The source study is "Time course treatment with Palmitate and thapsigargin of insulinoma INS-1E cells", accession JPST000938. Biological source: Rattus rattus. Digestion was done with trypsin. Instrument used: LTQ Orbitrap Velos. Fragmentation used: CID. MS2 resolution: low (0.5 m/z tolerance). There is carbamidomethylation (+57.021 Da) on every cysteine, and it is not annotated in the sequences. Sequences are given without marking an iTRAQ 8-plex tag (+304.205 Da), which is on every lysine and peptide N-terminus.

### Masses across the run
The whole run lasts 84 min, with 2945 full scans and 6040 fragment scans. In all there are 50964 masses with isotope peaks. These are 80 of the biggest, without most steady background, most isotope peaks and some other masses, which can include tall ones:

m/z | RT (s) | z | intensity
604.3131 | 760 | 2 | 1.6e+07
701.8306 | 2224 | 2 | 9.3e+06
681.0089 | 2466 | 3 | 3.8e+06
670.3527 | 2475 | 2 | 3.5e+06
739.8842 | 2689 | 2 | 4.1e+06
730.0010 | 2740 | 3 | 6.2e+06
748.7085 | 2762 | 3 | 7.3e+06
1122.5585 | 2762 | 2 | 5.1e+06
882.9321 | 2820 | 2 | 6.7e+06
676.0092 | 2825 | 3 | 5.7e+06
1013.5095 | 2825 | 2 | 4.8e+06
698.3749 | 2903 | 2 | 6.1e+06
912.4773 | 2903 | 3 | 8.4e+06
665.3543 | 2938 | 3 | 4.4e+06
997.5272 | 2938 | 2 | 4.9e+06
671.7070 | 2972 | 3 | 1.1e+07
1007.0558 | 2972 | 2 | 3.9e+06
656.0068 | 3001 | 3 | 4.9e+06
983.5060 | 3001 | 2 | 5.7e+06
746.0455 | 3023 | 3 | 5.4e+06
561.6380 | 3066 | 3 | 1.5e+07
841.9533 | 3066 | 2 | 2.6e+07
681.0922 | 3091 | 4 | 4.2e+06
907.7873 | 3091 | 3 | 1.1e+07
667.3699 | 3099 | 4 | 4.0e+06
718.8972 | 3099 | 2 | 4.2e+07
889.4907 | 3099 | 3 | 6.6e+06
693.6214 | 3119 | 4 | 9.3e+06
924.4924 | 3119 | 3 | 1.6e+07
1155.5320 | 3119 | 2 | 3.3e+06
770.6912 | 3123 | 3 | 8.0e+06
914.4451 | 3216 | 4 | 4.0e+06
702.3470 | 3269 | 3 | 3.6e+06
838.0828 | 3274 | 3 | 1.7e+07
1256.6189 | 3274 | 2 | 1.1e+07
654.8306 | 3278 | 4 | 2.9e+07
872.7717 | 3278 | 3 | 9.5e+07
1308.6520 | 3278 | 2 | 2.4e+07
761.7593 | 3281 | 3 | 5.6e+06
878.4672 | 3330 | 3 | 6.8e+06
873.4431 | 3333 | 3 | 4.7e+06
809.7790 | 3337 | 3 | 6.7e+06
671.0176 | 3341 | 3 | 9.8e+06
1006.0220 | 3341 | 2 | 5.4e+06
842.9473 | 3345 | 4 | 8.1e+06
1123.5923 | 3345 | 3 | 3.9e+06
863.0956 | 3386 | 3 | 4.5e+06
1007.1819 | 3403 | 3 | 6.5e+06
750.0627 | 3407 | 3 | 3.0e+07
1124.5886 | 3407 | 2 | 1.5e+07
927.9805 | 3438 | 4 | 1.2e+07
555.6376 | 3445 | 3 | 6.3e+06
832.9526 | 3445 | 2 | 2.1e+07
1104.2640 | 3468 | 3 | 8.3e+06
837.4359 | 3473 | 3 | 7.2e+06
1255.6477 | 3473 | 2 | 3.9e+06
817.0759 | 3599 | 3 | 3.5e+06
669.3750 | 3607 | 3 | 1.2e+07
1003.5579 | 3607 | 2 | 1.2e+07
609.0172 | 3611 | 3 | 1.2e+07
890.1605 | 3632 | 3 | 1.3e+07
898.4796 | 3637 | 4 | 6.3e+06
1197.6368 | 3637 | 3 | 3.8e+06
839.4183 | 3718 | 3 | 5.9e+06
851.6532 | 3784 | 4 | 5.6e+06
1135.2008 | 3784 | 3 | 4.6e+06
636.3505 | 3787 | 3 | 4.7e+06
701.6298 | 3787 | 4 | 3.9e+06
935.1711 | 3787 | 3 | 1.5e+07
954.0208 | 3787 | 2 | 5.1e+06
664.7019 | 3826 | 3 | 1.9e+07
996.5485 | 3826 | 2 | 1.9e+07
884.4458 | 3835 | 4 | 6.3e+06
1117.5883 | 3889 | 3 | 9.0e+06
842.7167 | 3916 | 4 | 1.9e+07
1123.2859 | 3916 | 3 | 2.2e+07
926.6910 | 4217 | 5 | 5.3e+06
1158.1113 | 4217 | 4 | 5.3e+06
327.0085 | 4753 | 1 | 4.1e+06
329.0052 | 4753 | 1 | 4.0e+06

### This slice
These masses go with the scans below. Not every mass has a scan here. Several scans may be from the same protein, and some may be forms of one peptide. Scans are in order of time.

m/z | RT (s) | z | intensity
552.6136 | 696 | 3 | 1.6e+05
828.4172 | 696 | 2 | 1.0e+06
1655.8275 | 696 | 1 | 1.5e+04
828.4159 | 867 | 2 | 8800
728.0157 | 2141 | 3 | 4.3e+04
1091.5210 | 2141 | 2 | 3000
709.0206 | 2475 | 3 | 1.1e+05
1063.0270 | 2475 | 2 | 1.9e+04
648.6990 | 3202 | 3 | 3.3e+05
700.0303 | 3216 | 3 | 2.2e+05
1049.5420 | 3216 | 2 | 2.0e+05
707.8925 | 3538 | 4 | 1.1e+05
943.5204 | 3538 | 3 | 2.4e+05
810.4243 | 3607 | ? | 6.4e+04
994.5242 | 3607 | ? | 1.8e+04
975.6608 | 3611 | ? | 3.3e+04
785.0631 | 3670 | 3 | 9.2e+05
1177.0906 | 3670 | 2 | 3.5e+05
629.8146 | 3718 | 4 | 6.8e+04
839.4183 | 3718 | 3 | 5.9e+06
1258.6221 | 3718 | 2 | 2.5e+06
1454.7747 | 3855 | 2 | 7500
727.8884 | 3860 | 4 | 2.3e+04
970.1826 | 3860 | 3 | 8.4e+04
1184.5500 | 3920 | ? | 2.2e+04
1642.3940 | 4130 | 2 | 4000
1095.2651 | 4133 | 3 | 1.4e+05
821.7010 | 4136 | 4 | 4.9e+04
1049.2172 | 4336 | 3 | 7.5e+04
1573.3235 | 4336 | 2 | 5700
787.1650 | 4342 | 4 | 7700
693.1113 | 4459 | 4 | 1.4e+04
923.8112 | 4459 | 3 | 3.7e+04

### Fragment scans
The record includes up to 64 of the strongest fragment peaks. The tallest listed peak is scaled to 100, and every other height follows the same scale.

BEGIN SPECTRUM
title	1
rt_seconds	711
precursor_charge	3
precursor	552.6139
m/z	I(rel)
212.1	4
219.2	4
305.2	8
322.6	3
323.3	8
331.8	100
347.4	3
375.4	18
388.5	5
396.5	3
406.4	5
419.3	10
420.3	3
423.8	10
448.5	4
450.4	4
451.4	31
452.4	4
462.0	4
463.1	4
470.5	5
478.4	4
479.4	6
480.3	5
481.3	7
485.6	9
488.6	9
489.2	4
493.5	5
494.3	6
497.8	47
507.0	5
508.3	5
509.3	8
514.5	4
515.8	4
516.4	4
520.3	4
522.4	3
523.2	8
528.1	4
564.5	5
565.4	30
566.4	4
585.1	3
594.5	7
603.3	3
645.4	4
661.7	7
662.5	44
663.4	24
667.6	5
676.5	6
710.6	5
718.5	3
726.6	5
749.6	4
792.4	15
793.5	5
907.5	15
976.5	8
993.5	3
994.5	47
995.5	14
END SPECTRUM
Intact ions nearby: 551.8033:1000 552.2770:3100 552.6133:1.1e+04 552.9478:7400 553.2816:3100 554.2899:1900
Identified fragments:
- y1, 451.4
- y2, 565.4
- y3, 662.5
- y3++, 331.8
- y4, 749.6
- y4++, 375.4
- y6, 993.5
- b1, 419.3
- b4, 792.4
- b5, 907.5
- b6, 994.5
- y5-H2O++, 423.8
- b6-H2O, 976.5
- y6-H2O++ or b6-H2O++, 488.6
- b1 13C, 420.3
- y1 13C, 452.4
- y2 13C, 566.4
- b4 13C, 793.5
- b6 13C, 995.5
Plausible peptides:
1. NEDEDSPNK (prob. 99%)
Source protein: Large ribosomal subunit protein eL31 (Rpl31, P62902, Rattus norvegicus)

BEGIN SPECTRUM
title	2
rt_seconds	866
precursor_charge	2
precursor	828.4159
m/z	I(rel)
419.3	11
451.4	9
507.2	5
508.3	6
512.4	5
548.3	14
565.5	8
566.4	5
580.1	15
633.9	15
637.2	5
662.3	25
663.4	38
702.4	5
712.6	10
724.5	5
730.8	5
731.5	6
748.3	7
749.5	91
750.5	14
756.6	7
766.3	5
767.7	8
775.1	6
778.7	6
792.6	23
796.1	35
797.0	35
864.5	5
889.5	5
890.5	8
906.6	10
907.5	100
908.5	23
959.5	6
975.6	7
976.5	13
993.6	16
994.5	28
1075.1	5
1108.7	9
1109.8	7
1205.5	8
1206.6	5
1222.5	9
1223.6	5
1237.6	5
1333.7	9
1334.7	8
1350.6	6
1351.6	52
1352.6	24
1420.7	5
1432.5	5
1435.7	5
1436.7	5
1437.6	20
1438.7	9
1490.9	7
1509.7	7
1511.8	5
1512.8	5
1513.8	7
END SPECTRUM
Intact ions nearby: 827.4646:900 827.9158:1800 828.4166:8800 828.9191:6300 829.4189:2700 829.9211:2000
The same neutral mass as scan 1, in a different charge state, but 3 min later. Shared peaks include scan 1's b4, b5, b6, y1, y2, y3, y4 and y6.
Identified fragments:
- y1, 451.4
- y2, 565.5
- y3, 662.3
- y4, 749.5
- y5, 864.5
- y6, 993.6
- y7, 1108.7
- y8, 1237.6
- b1, 419.3
- b2, 548.3
- b3, 663.4
- b4, 792.6
- b5, 907.5
- b6, 994.5
- b8, 1205.5
- y4-H2O, 731.5
- y6-H2O, 975.6
- b5-H2O, 889.5
- b5-NH3, 890.5
- b6-H2O, 976.5
- y4 13C, 750.5
- b5 13C, 908.5
- y7 13C, 1109.8
- b8 13C, 1206.6
Plausible peptides:
1. NEDEDSPNK (prob. 99%)
Source protein: Large ribosomal subunit protein eL31 (Rpl31, P62902, Rattus norvegicus)

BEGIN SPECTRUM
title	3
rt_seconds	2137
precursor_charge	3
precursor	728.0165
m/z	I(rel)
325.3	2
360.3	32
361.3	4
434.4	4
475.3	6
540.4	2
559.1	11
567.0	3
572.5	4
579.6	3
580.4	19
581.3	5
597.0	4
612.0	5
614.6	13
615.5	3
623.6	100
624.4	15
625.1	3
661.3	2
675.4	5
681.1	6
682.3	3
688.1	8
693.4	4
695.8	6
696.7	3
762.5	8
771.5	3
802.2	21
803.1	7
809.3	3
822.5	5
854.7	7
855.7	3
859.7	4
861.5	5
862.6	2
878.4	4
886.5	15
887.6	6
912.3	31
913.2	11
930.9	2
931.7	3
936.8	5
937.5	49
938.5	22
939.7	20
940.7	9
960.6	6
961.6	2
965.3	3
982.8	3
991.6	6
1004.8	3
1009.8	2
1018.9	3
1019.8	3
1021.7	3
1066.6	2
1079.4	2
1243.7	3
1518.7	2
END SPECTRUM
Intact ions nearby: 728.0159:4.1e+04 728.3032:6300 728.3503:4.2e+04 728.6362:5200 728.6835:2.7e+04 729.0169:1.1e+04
Identified fragments:
- y3, 360.3
- y4, 475.3
- y7, 762.5
- y8, 861.5
- y9, 960.6
- y10++, 559.1
- y11++, 623.6
- y12++, 681.1
- y14++, 802.2
- y15++, 859.7
- b2, 580.4
- b3, 693.4
- b4, 822.5
- b5, 937.5
- b6, 1066.6
- b7++, 612.0
- b12++, 854.7
- b13++, 912.3
- b15++, 1004.8
- y11-H2O++, 614.6
- y3 13C, 361.3
- b2 13C, 581.3
- y8 13C, 862.6
- b5 13C, 938.5
- y9 13C, 961.6
Plausible peptides:
1. CDLEDERVVSAEDGQR (prob. 99%)
Source protein: GTP-binding protein Rab-3D (Rab3d, Q63942, Rattus norvegicus)

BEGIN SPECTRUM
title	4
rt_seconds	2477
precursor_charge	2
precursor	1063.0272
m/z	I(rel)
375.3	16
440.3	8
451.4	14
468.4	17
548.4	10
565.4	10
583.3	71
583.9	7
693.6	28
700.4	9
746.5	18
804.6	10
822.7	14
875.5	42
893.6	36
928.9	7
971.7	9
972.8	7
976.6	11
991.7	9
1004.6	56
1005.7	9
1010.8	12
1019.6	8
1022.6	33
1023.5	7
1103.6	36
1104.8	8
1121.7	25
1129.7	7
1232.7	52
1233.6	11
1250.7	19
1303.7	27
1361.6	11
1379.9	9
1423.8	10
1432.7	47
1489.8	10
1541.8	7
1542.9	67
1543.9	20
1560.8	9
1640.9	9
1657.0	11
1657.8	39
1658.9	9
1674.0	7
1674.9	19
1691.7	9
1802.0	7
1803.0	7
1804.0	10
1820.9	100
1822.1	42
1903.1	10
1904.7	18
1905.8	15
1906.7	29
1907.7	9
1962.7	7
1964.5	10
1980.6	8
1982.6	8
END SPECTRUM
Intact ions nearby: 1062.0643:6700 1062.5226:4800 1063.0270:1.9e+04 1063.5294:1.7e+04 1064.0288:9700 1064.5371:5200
Identified fragments:
- y1, 451.4
- y2, 565.4
- y4, 693.6
- y5, 822.7
- y6, 893.6
- y7, 1022.6
- y8, 1121.7
- y9, 1250.7
- y10, 1379.9
- y11, 1542.9
- y12, 1657.8
- b1, 468.4
- b2, 583.3
- b3, 746.5
- b4, 875.5
- b5, 1004.6
- b6, 1103.6
- b7, 1232.7
- b8, 1303.7
- b9, 1432.7
- b10, 1489.8
- b11, 1560.8
- b12, 1674.9
- y2-NH3, 548.4
- y5-H2O, 804.6
- y12-NH3, 1640.9
- a1, 440.3
- a5, 976.6
- b5 13C, 1005.7
- y7 13C, 1023.5
- b6 13C, 1104.8
- b7 13C, 1233.6
- y11 13C, 1543.9
- y12 13C, 1658.9
Plausible peptides:
1. YDYEEVEAEGANK (prob. 99%)
Source protein: Phosphoglucomutase-1 (Pgm1, P38652, Rattus norvegicus)

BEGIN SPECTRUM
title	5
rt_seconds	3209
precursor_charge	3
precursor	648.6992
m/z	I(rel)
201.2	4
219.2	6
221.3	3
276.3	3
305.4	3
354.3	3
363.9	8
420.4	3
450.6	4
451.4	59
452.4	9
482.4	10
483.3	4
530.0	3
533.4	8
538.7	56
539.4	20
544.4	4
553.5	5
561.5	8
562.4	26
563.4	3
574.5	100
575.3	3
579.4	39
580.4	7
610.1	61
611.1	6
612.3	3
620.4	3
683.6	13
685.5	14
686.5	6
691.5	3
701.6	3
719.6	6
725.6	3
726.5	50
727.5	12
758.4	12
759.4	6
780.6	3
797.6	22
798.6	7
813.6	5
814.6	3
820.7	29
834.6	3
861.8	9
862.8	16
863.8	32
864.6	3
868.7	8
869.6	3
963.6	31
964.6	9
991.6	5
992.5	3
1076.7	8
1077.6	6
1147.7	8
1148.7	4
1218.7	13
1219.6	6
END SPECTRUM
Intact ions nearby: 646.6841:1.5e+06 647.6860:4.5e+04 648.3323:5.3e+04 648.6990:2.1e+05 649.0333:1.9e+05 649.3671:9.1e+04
Identified fragments:
- y1, 451.4
- y2, 579.4
- y3, 726.5
- y3++, 363.9
- y4, 797.6
- y5, 868.7
- b1, 420.4
- b2, 533.4
- b3, 620.4
- b4, 719.6
- b5, 834.6
- b6, 963.6
- b6++, 482.4
- b7, 1076.7
- b7++, 538.7
- b8, 1147.7
- b8++, 574.5
- b9, 1218.7
- b9++, 610.1
- b10++, 683.6
- y2-H2O, 561.5
- y2-NH3, 562.4
- y4-NH3, 780.6
- b4-H2O, 701.6
- b7-H2O++, 530.0
- a4, 691.5
- y1 13C, 452.4
- y2-NH3 13C, 563.4
- y2 13C, 580.4
- y3 13C, 727.5
- y4 13C, 798.6
- y5 13C, 869.6
- b6 13C, 964.6
- b7 13C, 1077.6
- b8 13C, 1148.7
- b9 13C, 1219.6
Plausible peptides:
1. DLSVDELAAFQK (prob. 99%)
Source protein: Large ribosomal subunit protein uL11m (Mrpl11, Q5XIE3, Rattus norvegicus)

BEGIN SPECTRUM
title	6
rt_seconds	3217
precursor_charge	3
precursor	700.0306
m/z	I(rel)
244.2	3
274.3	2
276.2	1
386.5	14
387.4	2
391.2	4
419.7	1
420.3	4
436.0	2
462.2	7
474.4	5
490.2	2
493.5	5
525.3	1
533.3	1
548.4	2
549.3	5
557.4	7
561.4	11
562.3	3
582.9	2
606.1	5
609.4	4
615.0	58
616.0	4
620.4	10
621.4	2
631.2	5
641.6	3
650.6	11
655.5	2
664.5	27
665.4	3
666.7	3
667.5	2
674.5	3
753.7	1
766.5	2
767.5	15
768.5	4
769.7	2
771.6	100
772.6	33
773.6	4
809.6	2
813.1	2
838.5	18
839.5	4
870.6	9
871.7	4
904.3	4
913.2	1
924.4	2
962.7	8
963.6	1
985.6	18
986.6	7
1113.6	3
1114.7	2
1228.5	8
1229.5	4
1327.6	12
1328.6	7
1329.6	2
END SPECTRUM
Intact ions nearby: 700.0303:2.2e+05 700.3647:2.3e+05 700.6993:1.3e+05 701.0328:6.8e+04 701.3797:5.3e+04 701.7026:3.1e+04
Identified fragments:
- y2, 274.3
- y4, 474.4
- y5, 561.4
- y6, 674.5
- y7, 771.6
- y7++, 386.5
- y8, 870.6
- y8++, 436.0
- y12++, 666.7
- b1, 420.3
- b2, 549.3
- b3, 620.4
- b4, 767.5
- b5, 838.5
- b8, 1228.5
- b8++, 615.0
- b9, 1327.6
- b9++, 664.5
- b12++, 813.1
- b15++, 962.7
- b6 or y9, 985.6
- y5 13C, 562.3
- b3 13C, 621.4
- b4 13C, 768.5
- y7 13C, 772.6
- b5 13C, 839.5
- y8 13C, 871.7
- b8 13C, 1229.5
- b9 13C, 1328.6
Plausible peptides:
1. DEAFAM[Oxidation]QDVPLSSIVR (prob. 99%)
Source protein: Large ribosomal subunit protein uL11m (Mrpl11, Q5XIE3, Rattus norvegicus)

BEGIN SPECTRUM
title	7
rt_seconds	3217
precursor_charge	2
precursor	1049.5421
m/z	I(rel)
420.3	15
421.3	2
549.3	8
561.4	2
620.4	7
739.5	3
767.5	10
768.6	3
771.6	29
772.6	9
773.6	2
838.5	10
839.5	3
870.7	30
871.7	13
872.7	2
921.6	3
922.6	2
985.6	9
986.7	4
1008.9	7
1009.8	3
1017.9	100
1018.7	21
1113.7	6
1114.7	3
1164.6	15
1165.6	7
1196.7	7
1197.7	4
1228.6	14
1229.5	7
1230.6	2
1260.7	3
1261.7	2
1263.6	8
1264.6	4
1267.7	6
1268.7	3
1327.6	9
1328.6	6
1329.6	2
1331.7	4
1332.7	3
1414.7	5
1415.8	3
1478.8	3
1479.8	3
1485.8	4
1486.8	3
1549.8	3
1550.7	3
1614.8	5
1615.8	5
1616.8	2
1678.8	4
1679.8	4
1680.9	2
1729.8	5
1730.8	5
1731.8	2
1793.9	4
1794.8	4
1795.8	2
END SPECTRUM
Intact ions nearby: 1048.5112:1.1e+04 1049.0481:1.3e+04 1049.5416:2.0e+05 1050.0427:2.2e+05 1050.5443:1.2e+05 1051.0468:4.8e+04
Same neutral mass as scan 6, in a different charge state and at about the same time. Recurring here: scan 6's b3, b4, b5, b8, b9, y5, y7 and y8.
Identified fragments:
- y5, 561.4
- y7, 771.6
- y8, 870.7
- y11, 1260.7
- y12, 1331.7
- y13, 1478.8
- y14, 1549.8
- b1, 420.3
- b2, 549.3
- b3, 620.4
- b4, 767.5
- b5, 838.5
- b8, 1228.6
- b9, 1327.6
- a4, 739.5
- y9 or b6, 985.6
- b1 13C, 421.3
- b4 13C, 768.6
- y7 13C, 772.6
- b5 13C, 839.5
- y8 13C, 871.7
- b8 13C, 1229.5
- y11 13C, 1261.7
- b9 13C, 1328.6
- y12 13C, 1332.7
- y13 13C, 1479.8
- y14 13C, 1550.7
Plausible peptides:
1. DEAFAM[Oxidation]QDVPLSSIVR (prob. 99%)
Source protein: Large ribosomal subunit protein uL11m (Mrpl11, Q5XIE3, Rattus norvegicus)

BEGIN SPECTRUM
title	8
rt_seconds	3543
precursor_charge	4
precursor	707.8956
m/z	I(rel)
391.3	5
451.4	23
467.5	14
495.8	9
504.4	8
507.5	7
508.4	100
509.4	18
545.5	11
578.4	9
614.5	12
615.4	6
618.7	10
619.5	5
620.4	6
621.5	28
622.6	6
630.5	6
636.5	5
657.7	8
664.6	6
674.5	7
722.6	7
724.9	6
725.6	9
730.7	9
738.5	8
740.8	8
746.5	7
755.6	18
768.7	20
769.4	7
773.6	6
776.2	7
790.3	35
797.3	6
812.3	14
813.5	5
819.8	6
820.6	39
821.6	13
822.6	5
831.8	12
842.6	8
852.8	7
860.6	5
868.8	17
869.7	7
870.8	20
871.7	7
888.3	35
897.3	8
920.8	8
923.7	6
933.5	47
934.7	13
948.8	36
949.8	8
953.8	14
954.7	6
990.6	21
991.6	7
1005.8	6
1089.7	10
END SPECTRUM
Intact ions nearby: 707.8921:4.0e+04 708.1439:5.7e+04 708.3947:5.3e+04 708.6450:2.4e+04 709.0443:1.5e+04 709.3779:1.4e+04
Identified fragments:
- y1, 451.4
- y2, 508.4
- y3, 621.5
- y4, 722.6
- y6, 923.7
- y12++, 797.3
- y13++, 870.8
- y15++, 948.8
- b3, 578.4
- b5, 820.6
- b6, 933.5
- b6++, 467.5
- b7, 990.6
- b8, 1089.7
- b8++, 545.5
- b11++, 740.8
- b12++, 790.3
- b15++, 953.8
- b14-H2O++, 888.3
- y2 13C, 509.4
- y3 13C, 622.6
- b5 13C, 821.6
- b6 13C, 934.7
- b7 13C, 991.6
Plausible peptides:
1. GTDELLGVM[Oxidation]DQVTIINSTLGK (prob. 99%)
Source protein: Glycine C-acetyltransferase (Gcat, A0A0G2K2Q2, Rattus norvegicus)

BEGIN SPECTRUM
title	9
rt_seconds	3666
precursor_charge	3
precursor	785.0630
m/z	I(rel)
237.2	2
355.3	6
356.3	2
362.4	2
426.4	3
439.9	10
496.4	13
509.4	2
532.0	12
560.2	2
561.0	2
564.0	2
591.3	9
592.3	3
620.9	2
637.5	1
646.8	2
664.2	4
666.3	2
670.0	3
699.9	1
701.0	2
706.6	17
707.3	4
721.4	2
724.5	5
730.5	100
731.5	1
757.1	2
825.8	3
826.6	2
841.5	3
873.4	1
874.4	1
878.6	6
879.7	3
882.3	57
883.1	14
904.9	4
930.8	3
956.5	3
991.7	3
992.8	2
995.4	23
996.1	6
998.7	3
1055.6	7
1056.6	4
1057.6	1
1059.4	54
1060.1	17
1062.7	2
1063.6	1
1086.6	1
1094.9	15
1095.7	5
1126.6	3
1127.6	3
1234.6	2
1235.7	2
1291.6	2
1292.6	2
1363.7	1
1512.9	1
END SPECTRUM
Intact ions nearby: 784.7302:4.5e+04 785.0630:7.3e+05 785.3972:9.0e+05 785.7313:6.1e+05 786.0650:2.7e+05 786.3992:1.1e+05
Identified fragments:
- y2, 237.2
- y5, 591.3
- y7, 841.5
- y8, 956.5
- y10, 1234.6
- b5, 878.6
- b5++, 439.9
- b6, 991.7
- b6++, 496.4
- b7, 1062.7
- b7++, 532.0
- b11, 1512.9
- b12++, 825.8
- b13++, 882.3
- b14++, 930.8
- b15++, 995.4
- b16++, 1059.4
- b17++, 1094.9
- y5 13C, 592.3
- b5 13C, 879.7
- b6 13C, 992.8
- b7 13C, 1063.6
Plausible peptides:
1. GFQQILAGDYDHLPEQAF (prob. 99%)
Source protein: ATP synthase F(1) complex catalytic subunit beta, mitochondrial (Atp5f1b, P10719, Rattus norvegicus)

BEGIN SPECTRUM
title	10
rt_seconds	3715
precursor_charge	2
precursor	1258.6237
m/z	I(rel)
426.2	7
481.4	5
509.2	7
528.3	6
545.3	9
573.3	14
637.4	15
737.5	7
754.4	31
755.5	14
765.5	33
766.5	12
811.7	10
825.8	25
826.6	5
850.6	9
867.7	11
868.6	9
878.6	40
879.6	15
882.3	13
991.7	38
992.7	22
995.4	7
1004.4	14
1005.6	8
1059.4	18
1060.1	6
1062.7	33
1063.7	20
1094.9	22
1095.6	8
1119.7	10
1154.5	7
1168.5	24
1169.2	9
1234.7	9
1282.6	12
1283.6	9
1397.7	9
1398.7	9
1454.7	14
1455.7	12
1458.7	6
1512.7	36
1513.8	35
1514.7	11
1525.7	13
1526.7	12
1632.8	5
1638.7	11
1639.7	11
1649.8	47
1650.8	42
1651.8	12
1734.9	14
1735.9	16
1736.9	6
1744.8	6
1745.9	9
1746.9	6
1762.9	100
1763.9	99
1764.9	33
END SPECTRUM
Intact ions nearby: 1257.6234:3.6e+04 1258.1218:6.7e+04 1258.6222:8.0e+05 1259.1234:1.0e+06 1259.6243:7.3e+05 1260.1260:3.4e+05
Relative to scan 9, the neutral mass is about 163.07 Da heavier. The peaks in common include scan 9's b5, b6, b7 and b11. Shifted by that mass: scan 9's y5 to 754.4 (y6 here).
Identified fragments:
- y4, 528.3
- y6, 754.4
- y10, 1282.6
- y12, 1454.7
- y13, 1525.7
- y14, 1638.7
- b2, 509.2
- b3, 637.4
- b4, 765.5
- b5, 878.6
- b6, 991.7
- b7, 1062.7
- b8, 1119.7
- b9, 1234.7
- b11, 1512.7
- b12, 1649.8
- b13, 1762.9
- y15-NH3, 1734.9
- b12-NH3, 1632.8
- b13-H2O, 1744.8
- b13-NH3, 1745.9
- a2, 481.4
- a4, 737.5
- a5, 850.6
- y15-H2O++ or y7, 867.7
- y8 or y17++, 1004.4
- y11 or b10, 1397.7
- y6 13C, 755.5
- b4 13C, 766.5
- b5 13C, 879.6
- b6 13C, 992.7
- b7 13C, 1063.7
- y10 13C, 1283.6
- y12 13C, 1455.7
- b11 13C, 1513.8
- y13 13C, 1526.7
- y14 13C, 1639.7
- b12 13C, 1650.8
- y15-NH3 13C, 1735.9
- b13-NH3 13C, 1746.9
- b13 13C, 1763.9
Plausible peptides:
1. GFQQILAGDYDHLPEQAFY (prob. 99%)
Source protein: ATP synthase F(1) complex catalytic subunit beta, mitochondrial (Atp5f1b, P10719, Rattus norvegicus)

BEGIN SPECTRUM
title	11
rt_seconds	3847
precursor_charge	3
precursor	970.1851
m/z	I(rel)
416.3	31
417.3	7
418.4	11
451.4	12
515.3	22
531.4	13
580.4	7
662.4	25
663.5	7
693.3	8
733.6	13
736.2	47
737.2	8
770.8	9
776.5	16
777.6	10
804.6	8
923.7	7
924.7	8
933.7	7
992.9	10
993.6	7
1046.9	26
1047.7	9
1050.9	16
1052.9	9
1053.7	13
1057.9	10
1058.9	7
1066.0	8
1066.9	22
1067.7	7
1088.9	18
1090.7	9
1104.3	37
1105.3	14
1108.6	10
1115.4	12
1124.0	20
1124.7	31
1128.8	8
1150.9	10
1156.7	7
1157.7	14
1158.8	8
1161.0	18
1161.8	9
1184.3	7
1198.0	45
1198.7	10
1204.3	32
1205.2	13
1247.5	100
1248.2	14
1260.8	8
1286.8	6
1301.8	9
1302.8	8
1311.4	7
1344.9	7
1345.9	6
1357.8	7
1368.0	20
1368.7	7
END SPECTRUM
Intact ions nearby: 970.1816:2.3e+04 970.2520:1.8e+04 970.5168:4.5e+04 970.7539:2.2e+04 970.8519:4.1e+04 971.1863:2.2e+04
Identified fragments:
- y3, 416.3
- y4, 515.3
- y5, 662.4
- y6, 733.6
- y7, 804.6
- y8, 933.7
- y9++, 531.4
- y13++, 776.5
- y20++, 1161.0
- b1, 418.4
- b8, 1157.7
- b9, 1286.8
- b10, 1357.8
- b14++, 924.7
- b18++, 1124.0
- b19++, 1198.0
- b20++, 1247.5
- b21++, 1311.4
- b22++, 1368.0
- y3 13C, 417.3
- y5 13C, 663.5
- b8 13C, 1158.8
Plausible peptides:
1. IAVQLQSIEADM[Oxidation]LDQEAAFVQIR (prob. 99%)
Source protein: Golgin A3 (Golga3, D3ZLD5, Rattus norvegicus)

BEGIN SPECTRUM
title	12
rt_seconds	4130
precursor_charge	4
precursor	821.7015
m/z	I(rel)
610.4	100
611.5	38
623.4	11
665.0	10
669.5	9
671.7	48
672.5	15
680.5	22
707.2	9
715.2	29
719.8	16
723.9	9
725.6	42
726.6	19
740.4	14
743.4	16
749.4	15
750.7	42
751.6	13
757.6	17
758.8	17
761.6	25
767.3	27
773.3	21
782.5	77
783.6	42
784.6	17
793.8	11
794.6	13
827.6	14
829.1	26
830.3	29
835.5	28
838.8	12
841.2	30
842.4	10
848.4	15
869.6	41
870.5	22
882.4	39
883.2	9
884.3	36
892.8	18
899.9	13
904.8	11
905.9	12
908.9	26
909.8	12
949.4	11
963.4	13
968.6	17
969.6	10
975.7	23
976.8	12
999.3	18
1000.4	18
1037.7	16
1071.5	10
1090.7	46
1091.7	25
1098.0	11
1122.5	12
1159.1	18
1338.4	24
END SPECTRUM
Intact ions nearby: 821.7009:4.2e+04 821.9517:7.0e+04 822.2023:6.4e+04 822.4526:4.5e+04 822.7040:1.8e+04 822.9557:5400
Identified fragments:
- y6, 610.4
- y7, 725.6
- y8, 782.5
- y9, 869.6
- y10, 968.6
- y17++, 761.6
- y20++, 884.3
- b4, 757.6
- b5, 904.8
- b6, 975.7
- b7, 1090.7
- y6 13C, 611.5
- y7 13C, 726.6
- y8 13C, 783.6
- y9 13C, 870.5
- y10 13C, 969.6
- b6 13C, 976.8
- b7 13C, 1091.7
Plausible peptides:
1. LLLLFADPTASASASAPTAAAAVSGDPGPALR (prob. 90%)
Source protein: Lysine-specific demethylase (Kdm3b, A0A8I5ZXX2, Rattus norvegicus)

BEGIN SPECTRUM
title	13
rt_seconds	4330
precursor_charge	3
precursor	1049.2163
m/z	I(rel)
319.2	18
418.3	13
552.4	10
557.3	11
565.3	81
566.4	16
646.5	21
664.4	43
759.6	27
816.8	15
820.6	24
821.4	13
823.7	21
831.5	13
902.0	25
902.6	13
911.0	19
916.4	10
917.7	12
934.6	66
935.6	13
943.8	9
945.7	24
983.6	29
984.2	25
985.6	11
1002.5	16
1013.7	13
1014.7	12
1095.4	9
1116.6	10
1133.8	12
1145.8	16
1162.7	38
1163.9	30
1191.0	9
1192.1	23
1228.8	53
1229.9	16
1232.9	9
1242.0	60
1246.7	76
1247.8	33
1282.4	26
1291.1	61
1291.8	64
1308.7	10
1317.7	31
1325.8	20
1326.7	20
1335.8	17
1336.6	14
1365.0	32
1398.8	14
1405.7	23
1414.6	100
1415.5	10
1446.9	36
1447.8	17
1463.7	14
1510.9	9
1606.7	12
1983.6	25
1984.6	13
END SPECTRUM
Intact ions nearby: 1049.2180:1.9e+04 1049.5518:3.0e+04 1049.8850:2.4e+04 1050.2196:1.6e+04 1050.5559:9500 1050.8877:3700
Identified fragments:
- y3, 319.2
- y4, 418.3
- y5, 565.3
- y6, 664.4
- y8, 820.6
- y9, 934.6
- y11, 1162.7
- y12, 1325.8
- b3, 646.5
- b4, 759.6
- b6, 945.7
- b8, 1133.8
- b9, 1246.7
- b10, 1317.7
- b11, 1446.9
- b14++, 911.0
- b19++, 1192.1
- b20++, 1242.0
- b21++, 1291.1
- b22++, 1365.0
- b23++, 1414.6
- y12-NH3, 1308.7
- b9-H2O, 1228.8
- b14-H2O++, 902.0
- b15-H2O++, 983.6
- b20-H2O++, 1232.9
- b21-H2O++, 1282.4
- y5 13C, 566.4
- y8 13C, 821.4
- y9 13C, 935.6
- b9-H2O 13C, 1229.9
- b9 13C, 1247.8
- y12 13C, 1326.7
- b11 13C, 1447.8
Plausible peptides:
1. VELLGETSIAECLTYLDNGVVFVGSR (prob. 99%)
Source protein: DNA damage-binding protein 1 (Ddb1, Q9ESW0, Rattus norvegicus)

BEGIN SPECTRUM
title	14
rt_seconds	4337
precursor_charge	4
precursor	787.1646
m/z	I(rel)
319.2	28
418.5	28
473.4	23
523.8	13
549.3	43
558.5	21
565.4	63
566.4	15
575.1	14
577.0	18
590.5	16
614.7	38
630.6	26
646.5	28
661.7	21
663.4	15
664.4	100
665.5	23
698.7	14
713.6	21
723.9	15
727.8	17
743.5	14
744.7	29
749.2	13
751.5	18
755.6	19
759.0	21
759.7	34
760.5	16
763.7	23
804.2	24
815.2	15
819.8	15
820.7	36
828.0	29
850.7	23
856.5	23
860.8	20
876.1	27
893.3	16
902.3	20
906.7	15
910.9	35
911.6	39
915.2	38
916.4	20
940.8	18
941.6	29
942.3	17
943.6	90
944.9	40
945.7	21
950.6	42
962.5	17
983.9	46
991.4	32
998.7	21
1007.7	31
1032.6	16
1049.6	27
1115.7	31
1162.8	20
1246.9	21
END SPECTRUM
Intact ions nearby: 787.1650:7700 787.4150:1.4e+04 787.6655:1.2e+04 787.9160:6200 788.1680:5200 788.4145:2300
The same neutral mass as scan 13, at another charge and at about the same time. Recurring here: that scan's b9, b14++, y3, y4, y5, y6, y8 and y11.
Identified fragments:
- y3, 319.2
- y4, 418.5
- y5, 565.4
- y6, 664.4
- y7, 763.7
- y8, 820.7
- y10, 1049.6
- y11, 1162.8
- y15++, 850.7
- y16++, 915.2
- y17++, 950.6
- b3, 646.5
- b4, 759.7
- b9, 1246.9
- b13++, 860.8
- b14++, 910.9
- y10-NH3, 1032.6
- b8-H2O, 1115.7
- y5 13C, 566.4
- y6 13C, 665.5
- b4 13C, 760.5
Plausible peptides:
1. VELLGETSIAECLTYLDNGVVFVGSR (prob. 99%)
Source protein: DNA damage-binding protein 1 (Ddb1, Q9ESW0, Rattus norvegicus)

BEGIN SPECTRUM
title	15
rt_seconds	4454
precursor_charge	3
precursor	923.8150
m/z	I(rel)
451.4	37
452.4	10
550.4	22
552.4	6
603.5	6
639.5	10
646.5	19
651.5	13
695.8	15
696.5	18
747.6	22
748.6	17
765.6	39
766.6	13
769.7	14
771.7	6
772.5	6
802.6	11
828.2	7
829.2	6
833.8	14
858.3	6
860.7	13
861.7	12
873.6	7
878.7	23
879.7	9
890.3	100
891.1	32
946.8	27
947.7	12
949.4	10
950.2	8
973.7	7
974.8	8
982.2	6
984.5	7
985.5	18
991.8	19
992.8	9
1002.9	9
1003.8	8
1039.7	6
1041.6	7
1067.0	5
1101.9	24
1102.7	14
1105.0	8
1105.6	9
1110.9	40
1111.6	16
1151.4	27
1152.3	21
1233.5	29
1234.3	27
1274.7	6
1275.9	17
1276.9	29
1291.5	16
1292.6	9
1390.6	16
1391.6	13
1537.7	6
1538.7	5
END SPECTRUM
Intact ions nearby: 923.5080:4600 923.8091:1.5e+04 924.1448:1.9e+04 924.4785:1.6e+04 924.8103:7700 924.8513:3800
Identified fragments:
- y1, 451.4
- y2, 550.4
- y3, 651.5
- y4, 765.6
- y5, 878.7
- y6, 991.8
- y7, 1105.0
- b6, 1105.6
- b8, 1291.5
- b8++, 646.5
- b9, 1390.6
- b9++, 695.8
- b10, 1537.7
- b10++, 769.7
- b12++, 890.3
- b13++, 946.8
- b16++, 1110.9
- y4-H2O, 747.6
- y5-H2O, 860.7
- y6-H2O, 973.7
- y6-NH3, 974.8
- b16-H2O++, 1101.9
- y4 13C, 766.6
- y5 13C, 879.7
- y6 13C, 992.8
- b8 13C, 1292.6
- b9 13C, 1391.6
- b10 13C, 1538.7
Plausible peptides:
1. M[Oxidation]EM[Oxidation]DDFGEVFQIILNTVK (prob. 99%)
Source protein: Protein diaphanous homolog 1 (Diaph1, F1M775, Rattus norvegicus)

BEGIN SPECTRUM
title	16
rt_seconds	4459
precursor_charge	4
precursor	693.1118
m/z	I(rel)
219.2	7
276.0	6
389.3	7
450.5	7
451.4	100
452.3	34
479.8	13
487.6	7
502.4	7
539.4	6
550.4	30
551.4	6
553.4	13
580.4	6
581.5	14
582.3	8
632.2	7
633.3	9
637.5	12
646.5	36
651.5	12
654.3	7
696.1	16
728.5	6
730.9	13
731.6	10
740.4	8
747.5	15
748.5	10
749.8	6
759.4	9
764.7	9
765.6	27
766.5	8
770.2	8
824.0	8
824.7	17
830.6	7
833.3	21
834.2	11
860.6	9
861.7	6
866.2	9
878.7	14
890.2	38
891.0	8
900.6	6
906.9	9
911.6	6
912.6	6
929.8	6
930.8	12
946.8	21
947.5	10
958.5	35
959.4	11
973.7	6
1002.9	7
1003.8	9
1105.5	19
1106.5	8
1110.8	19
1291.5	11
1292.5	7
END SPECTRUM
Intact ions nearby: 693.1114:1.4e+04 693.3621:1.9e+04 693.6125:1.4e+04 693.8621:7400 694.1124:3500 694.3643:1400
The same neutral mass as scan 15, in a different charge state and at about the same time. Recurring here: scan 15's b12++, b13++, b16++, y1, y2, y3, y4 and y5.
Identified fragments:
- y1, 451.4
- y2, 550.4
- y2++, 276.0
- y3, 651.5
- y4, 765.6
- y5, 878.7
- y10++, 740.4
- y13++, 906.9
- b3, 728.5
- b5, 958.5
- b5++, 479.8
- b6, 1105.5
- b8, 1291.5
- b8++, 646.5
- b9++, 696.1
- b12++, 890.2
- b13++, 946.8
- b16++, 1110.8
- y4-H2O, 747.5
- y5-H2O, 860.6
- y6-H2O, 973.7
- y12++ or b11++, 833.3
- y2 13C, 551.4
- y4 13C, 766.5
- b5 13C, 959.4
- b6 13C, 1106.5
- b8 13C, 1292.5
Plausible peptides:
1. M[Oxidation]EM[Oxidation]DDFGEVFQIILNTVK (prob. 99%)
Source protein: Protein diaphanous homolog 1 (Diaph1, F1M775, Rattus norvegicus)

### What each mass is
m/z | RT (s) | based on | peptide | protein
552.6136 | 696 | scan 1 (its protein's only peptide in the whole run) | NEDEDSPNK | Rpl31 (rests on one peptide)
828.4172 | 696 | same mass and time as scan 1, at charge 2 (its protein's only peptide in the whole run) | NEDEDSPNK | Rpl31 (rests on one peptide)
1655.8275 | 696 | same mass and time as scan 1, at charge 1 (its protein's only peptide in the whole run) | NEDEDSPNK | Rpl31 (rests on one peptide)
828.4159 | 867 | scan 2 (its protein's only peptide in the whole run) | NEDEDSPNK | Rpl31 (rests on one peptide)
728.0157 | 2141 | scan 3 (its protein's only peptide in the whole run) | CDLEDERVVSAEDGQR | Rab3d (rests on one peptide)
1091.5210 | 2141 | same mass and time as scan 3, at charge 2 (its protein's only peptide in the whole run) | CDLEDERVVSAEDGQR | Rab3d (rests on one peptide)
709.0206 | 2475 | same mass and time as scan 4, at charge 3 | YDYEEVEAEGANK | Pgm1
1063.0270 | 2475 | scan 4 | YDYEEVEAEGANK | Pgm1
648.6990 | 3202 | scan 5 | DLSVDELAAFQK | Mrpl11
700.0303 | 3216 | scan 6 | DEAFAM[Oxidation]QDVPLSSIVR | Mrpl11
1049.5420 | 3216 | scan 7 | DEAFAM[Oxidation]QDVPLSSIVR | Mrpl11
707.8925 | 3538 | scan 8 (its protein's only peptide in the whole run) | GTDELLGVM[Oxidation]DQVTIINSTLGK | Gcat (rests on one peptide)
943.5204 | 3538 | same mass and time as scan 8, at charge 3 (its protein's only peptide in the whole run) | GTDELLGVM[Oxidation]DQVTIINSTLGK | Gcat (rests on one peptide)
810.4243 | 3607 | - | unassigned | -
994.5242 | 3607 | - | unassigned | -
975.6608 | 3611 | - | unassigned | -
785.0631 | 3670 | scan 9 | GFQQILAGDYDHLPEQAF | Atp5f1b
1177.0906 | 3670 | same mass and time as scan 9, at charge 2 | GFQQILAGDYDHLPEQAF | Atp5f1b
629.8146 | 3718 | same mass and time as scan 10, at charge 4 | GFQQILAGDYDHLPEQAFY | Atp5f1b
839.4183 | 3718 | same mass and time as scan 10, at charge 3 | GFQQILAGDYDHLPEQAFY | Atp5f1b
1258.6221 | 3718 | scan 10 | GFQQILAGDYDHLPEQAFY | Atp5f1b
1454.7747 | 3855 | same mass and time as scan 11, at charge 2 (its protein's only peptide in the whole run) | IAVQLQSIEADM[Oxidation]LDQEAAFVQIR | Golga3 (rests on one peptide)
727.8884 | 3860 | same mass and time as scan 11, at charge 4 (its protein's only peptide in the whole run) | IAVQLQSIEADM[Oxidation]LDQEAAFVQIR | Golga3 (rests on one peptide)
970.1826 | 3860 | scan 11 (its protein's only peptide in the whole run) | IAVQLQSIEADM[Oxidation]LDQEAAFVQIR | Golga3 (rests on one peptide)
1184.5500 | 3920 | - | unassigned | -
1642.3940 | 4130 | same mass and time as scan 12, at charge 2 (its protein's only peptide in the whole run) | LLLLFADPTASASASAPTAAAAVSGDPGPALR | Kdm3b (rests on one peptide)
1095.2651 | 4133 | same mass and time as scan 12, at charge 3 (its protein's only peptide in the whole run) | LLLLFADPTASASASAPTAAAAVSGDPGPALR | Kdm3b (rests on one peptide)
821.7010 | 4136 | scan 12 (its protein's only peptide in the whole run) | LLLLFADPTASASASAPTAAAAVSGDPGPALR | Kdm3b (rests on one peptide)
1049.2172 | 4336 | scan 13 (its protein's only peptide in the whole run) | VELLGETSIAECLTYLDNGVVFVGSR | Ddb1 (rests on one peptide)
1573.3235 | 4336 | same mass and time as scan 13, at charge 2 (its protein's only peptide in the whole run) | VELLGETSIAECLTYLDNGVVFVGSR | Ddb1 (rests on one peptide)
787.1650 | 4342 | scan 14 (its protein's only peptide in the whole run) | VELLGETSIAECLTYLDNGVVFVGSR | Ddb1 (rests on one peptide)
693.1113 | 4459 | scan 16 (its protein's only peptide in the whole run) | M[Oxidation]EM[Oxidation]DDFGEVFQIILNTVK | Diaph1 (rests on one peptide)
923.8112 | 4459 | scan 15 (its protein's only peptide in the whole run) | M[Oxidation]EM[Oxidation]DDFGEVFQIILNTVK | Diaph1 (rests on one peptide)

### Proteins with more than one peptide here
- Scans 5, 6 and 7: 2 peptides of Large ribosomal subunit protein uL11m (Mrpl11, Q5XIE3, Rattus norvegicus). These scans cover residues 127-142 and 158-169 of its 203 residues.
- Scans 9 and 10: 2 peptides of ATP synthase F(1) complex catalytic subunit beta, mitochondrial (Atp5f1b, P10719, Rattus norvegicus). These scans cover residues 490-508 of its 529 residues.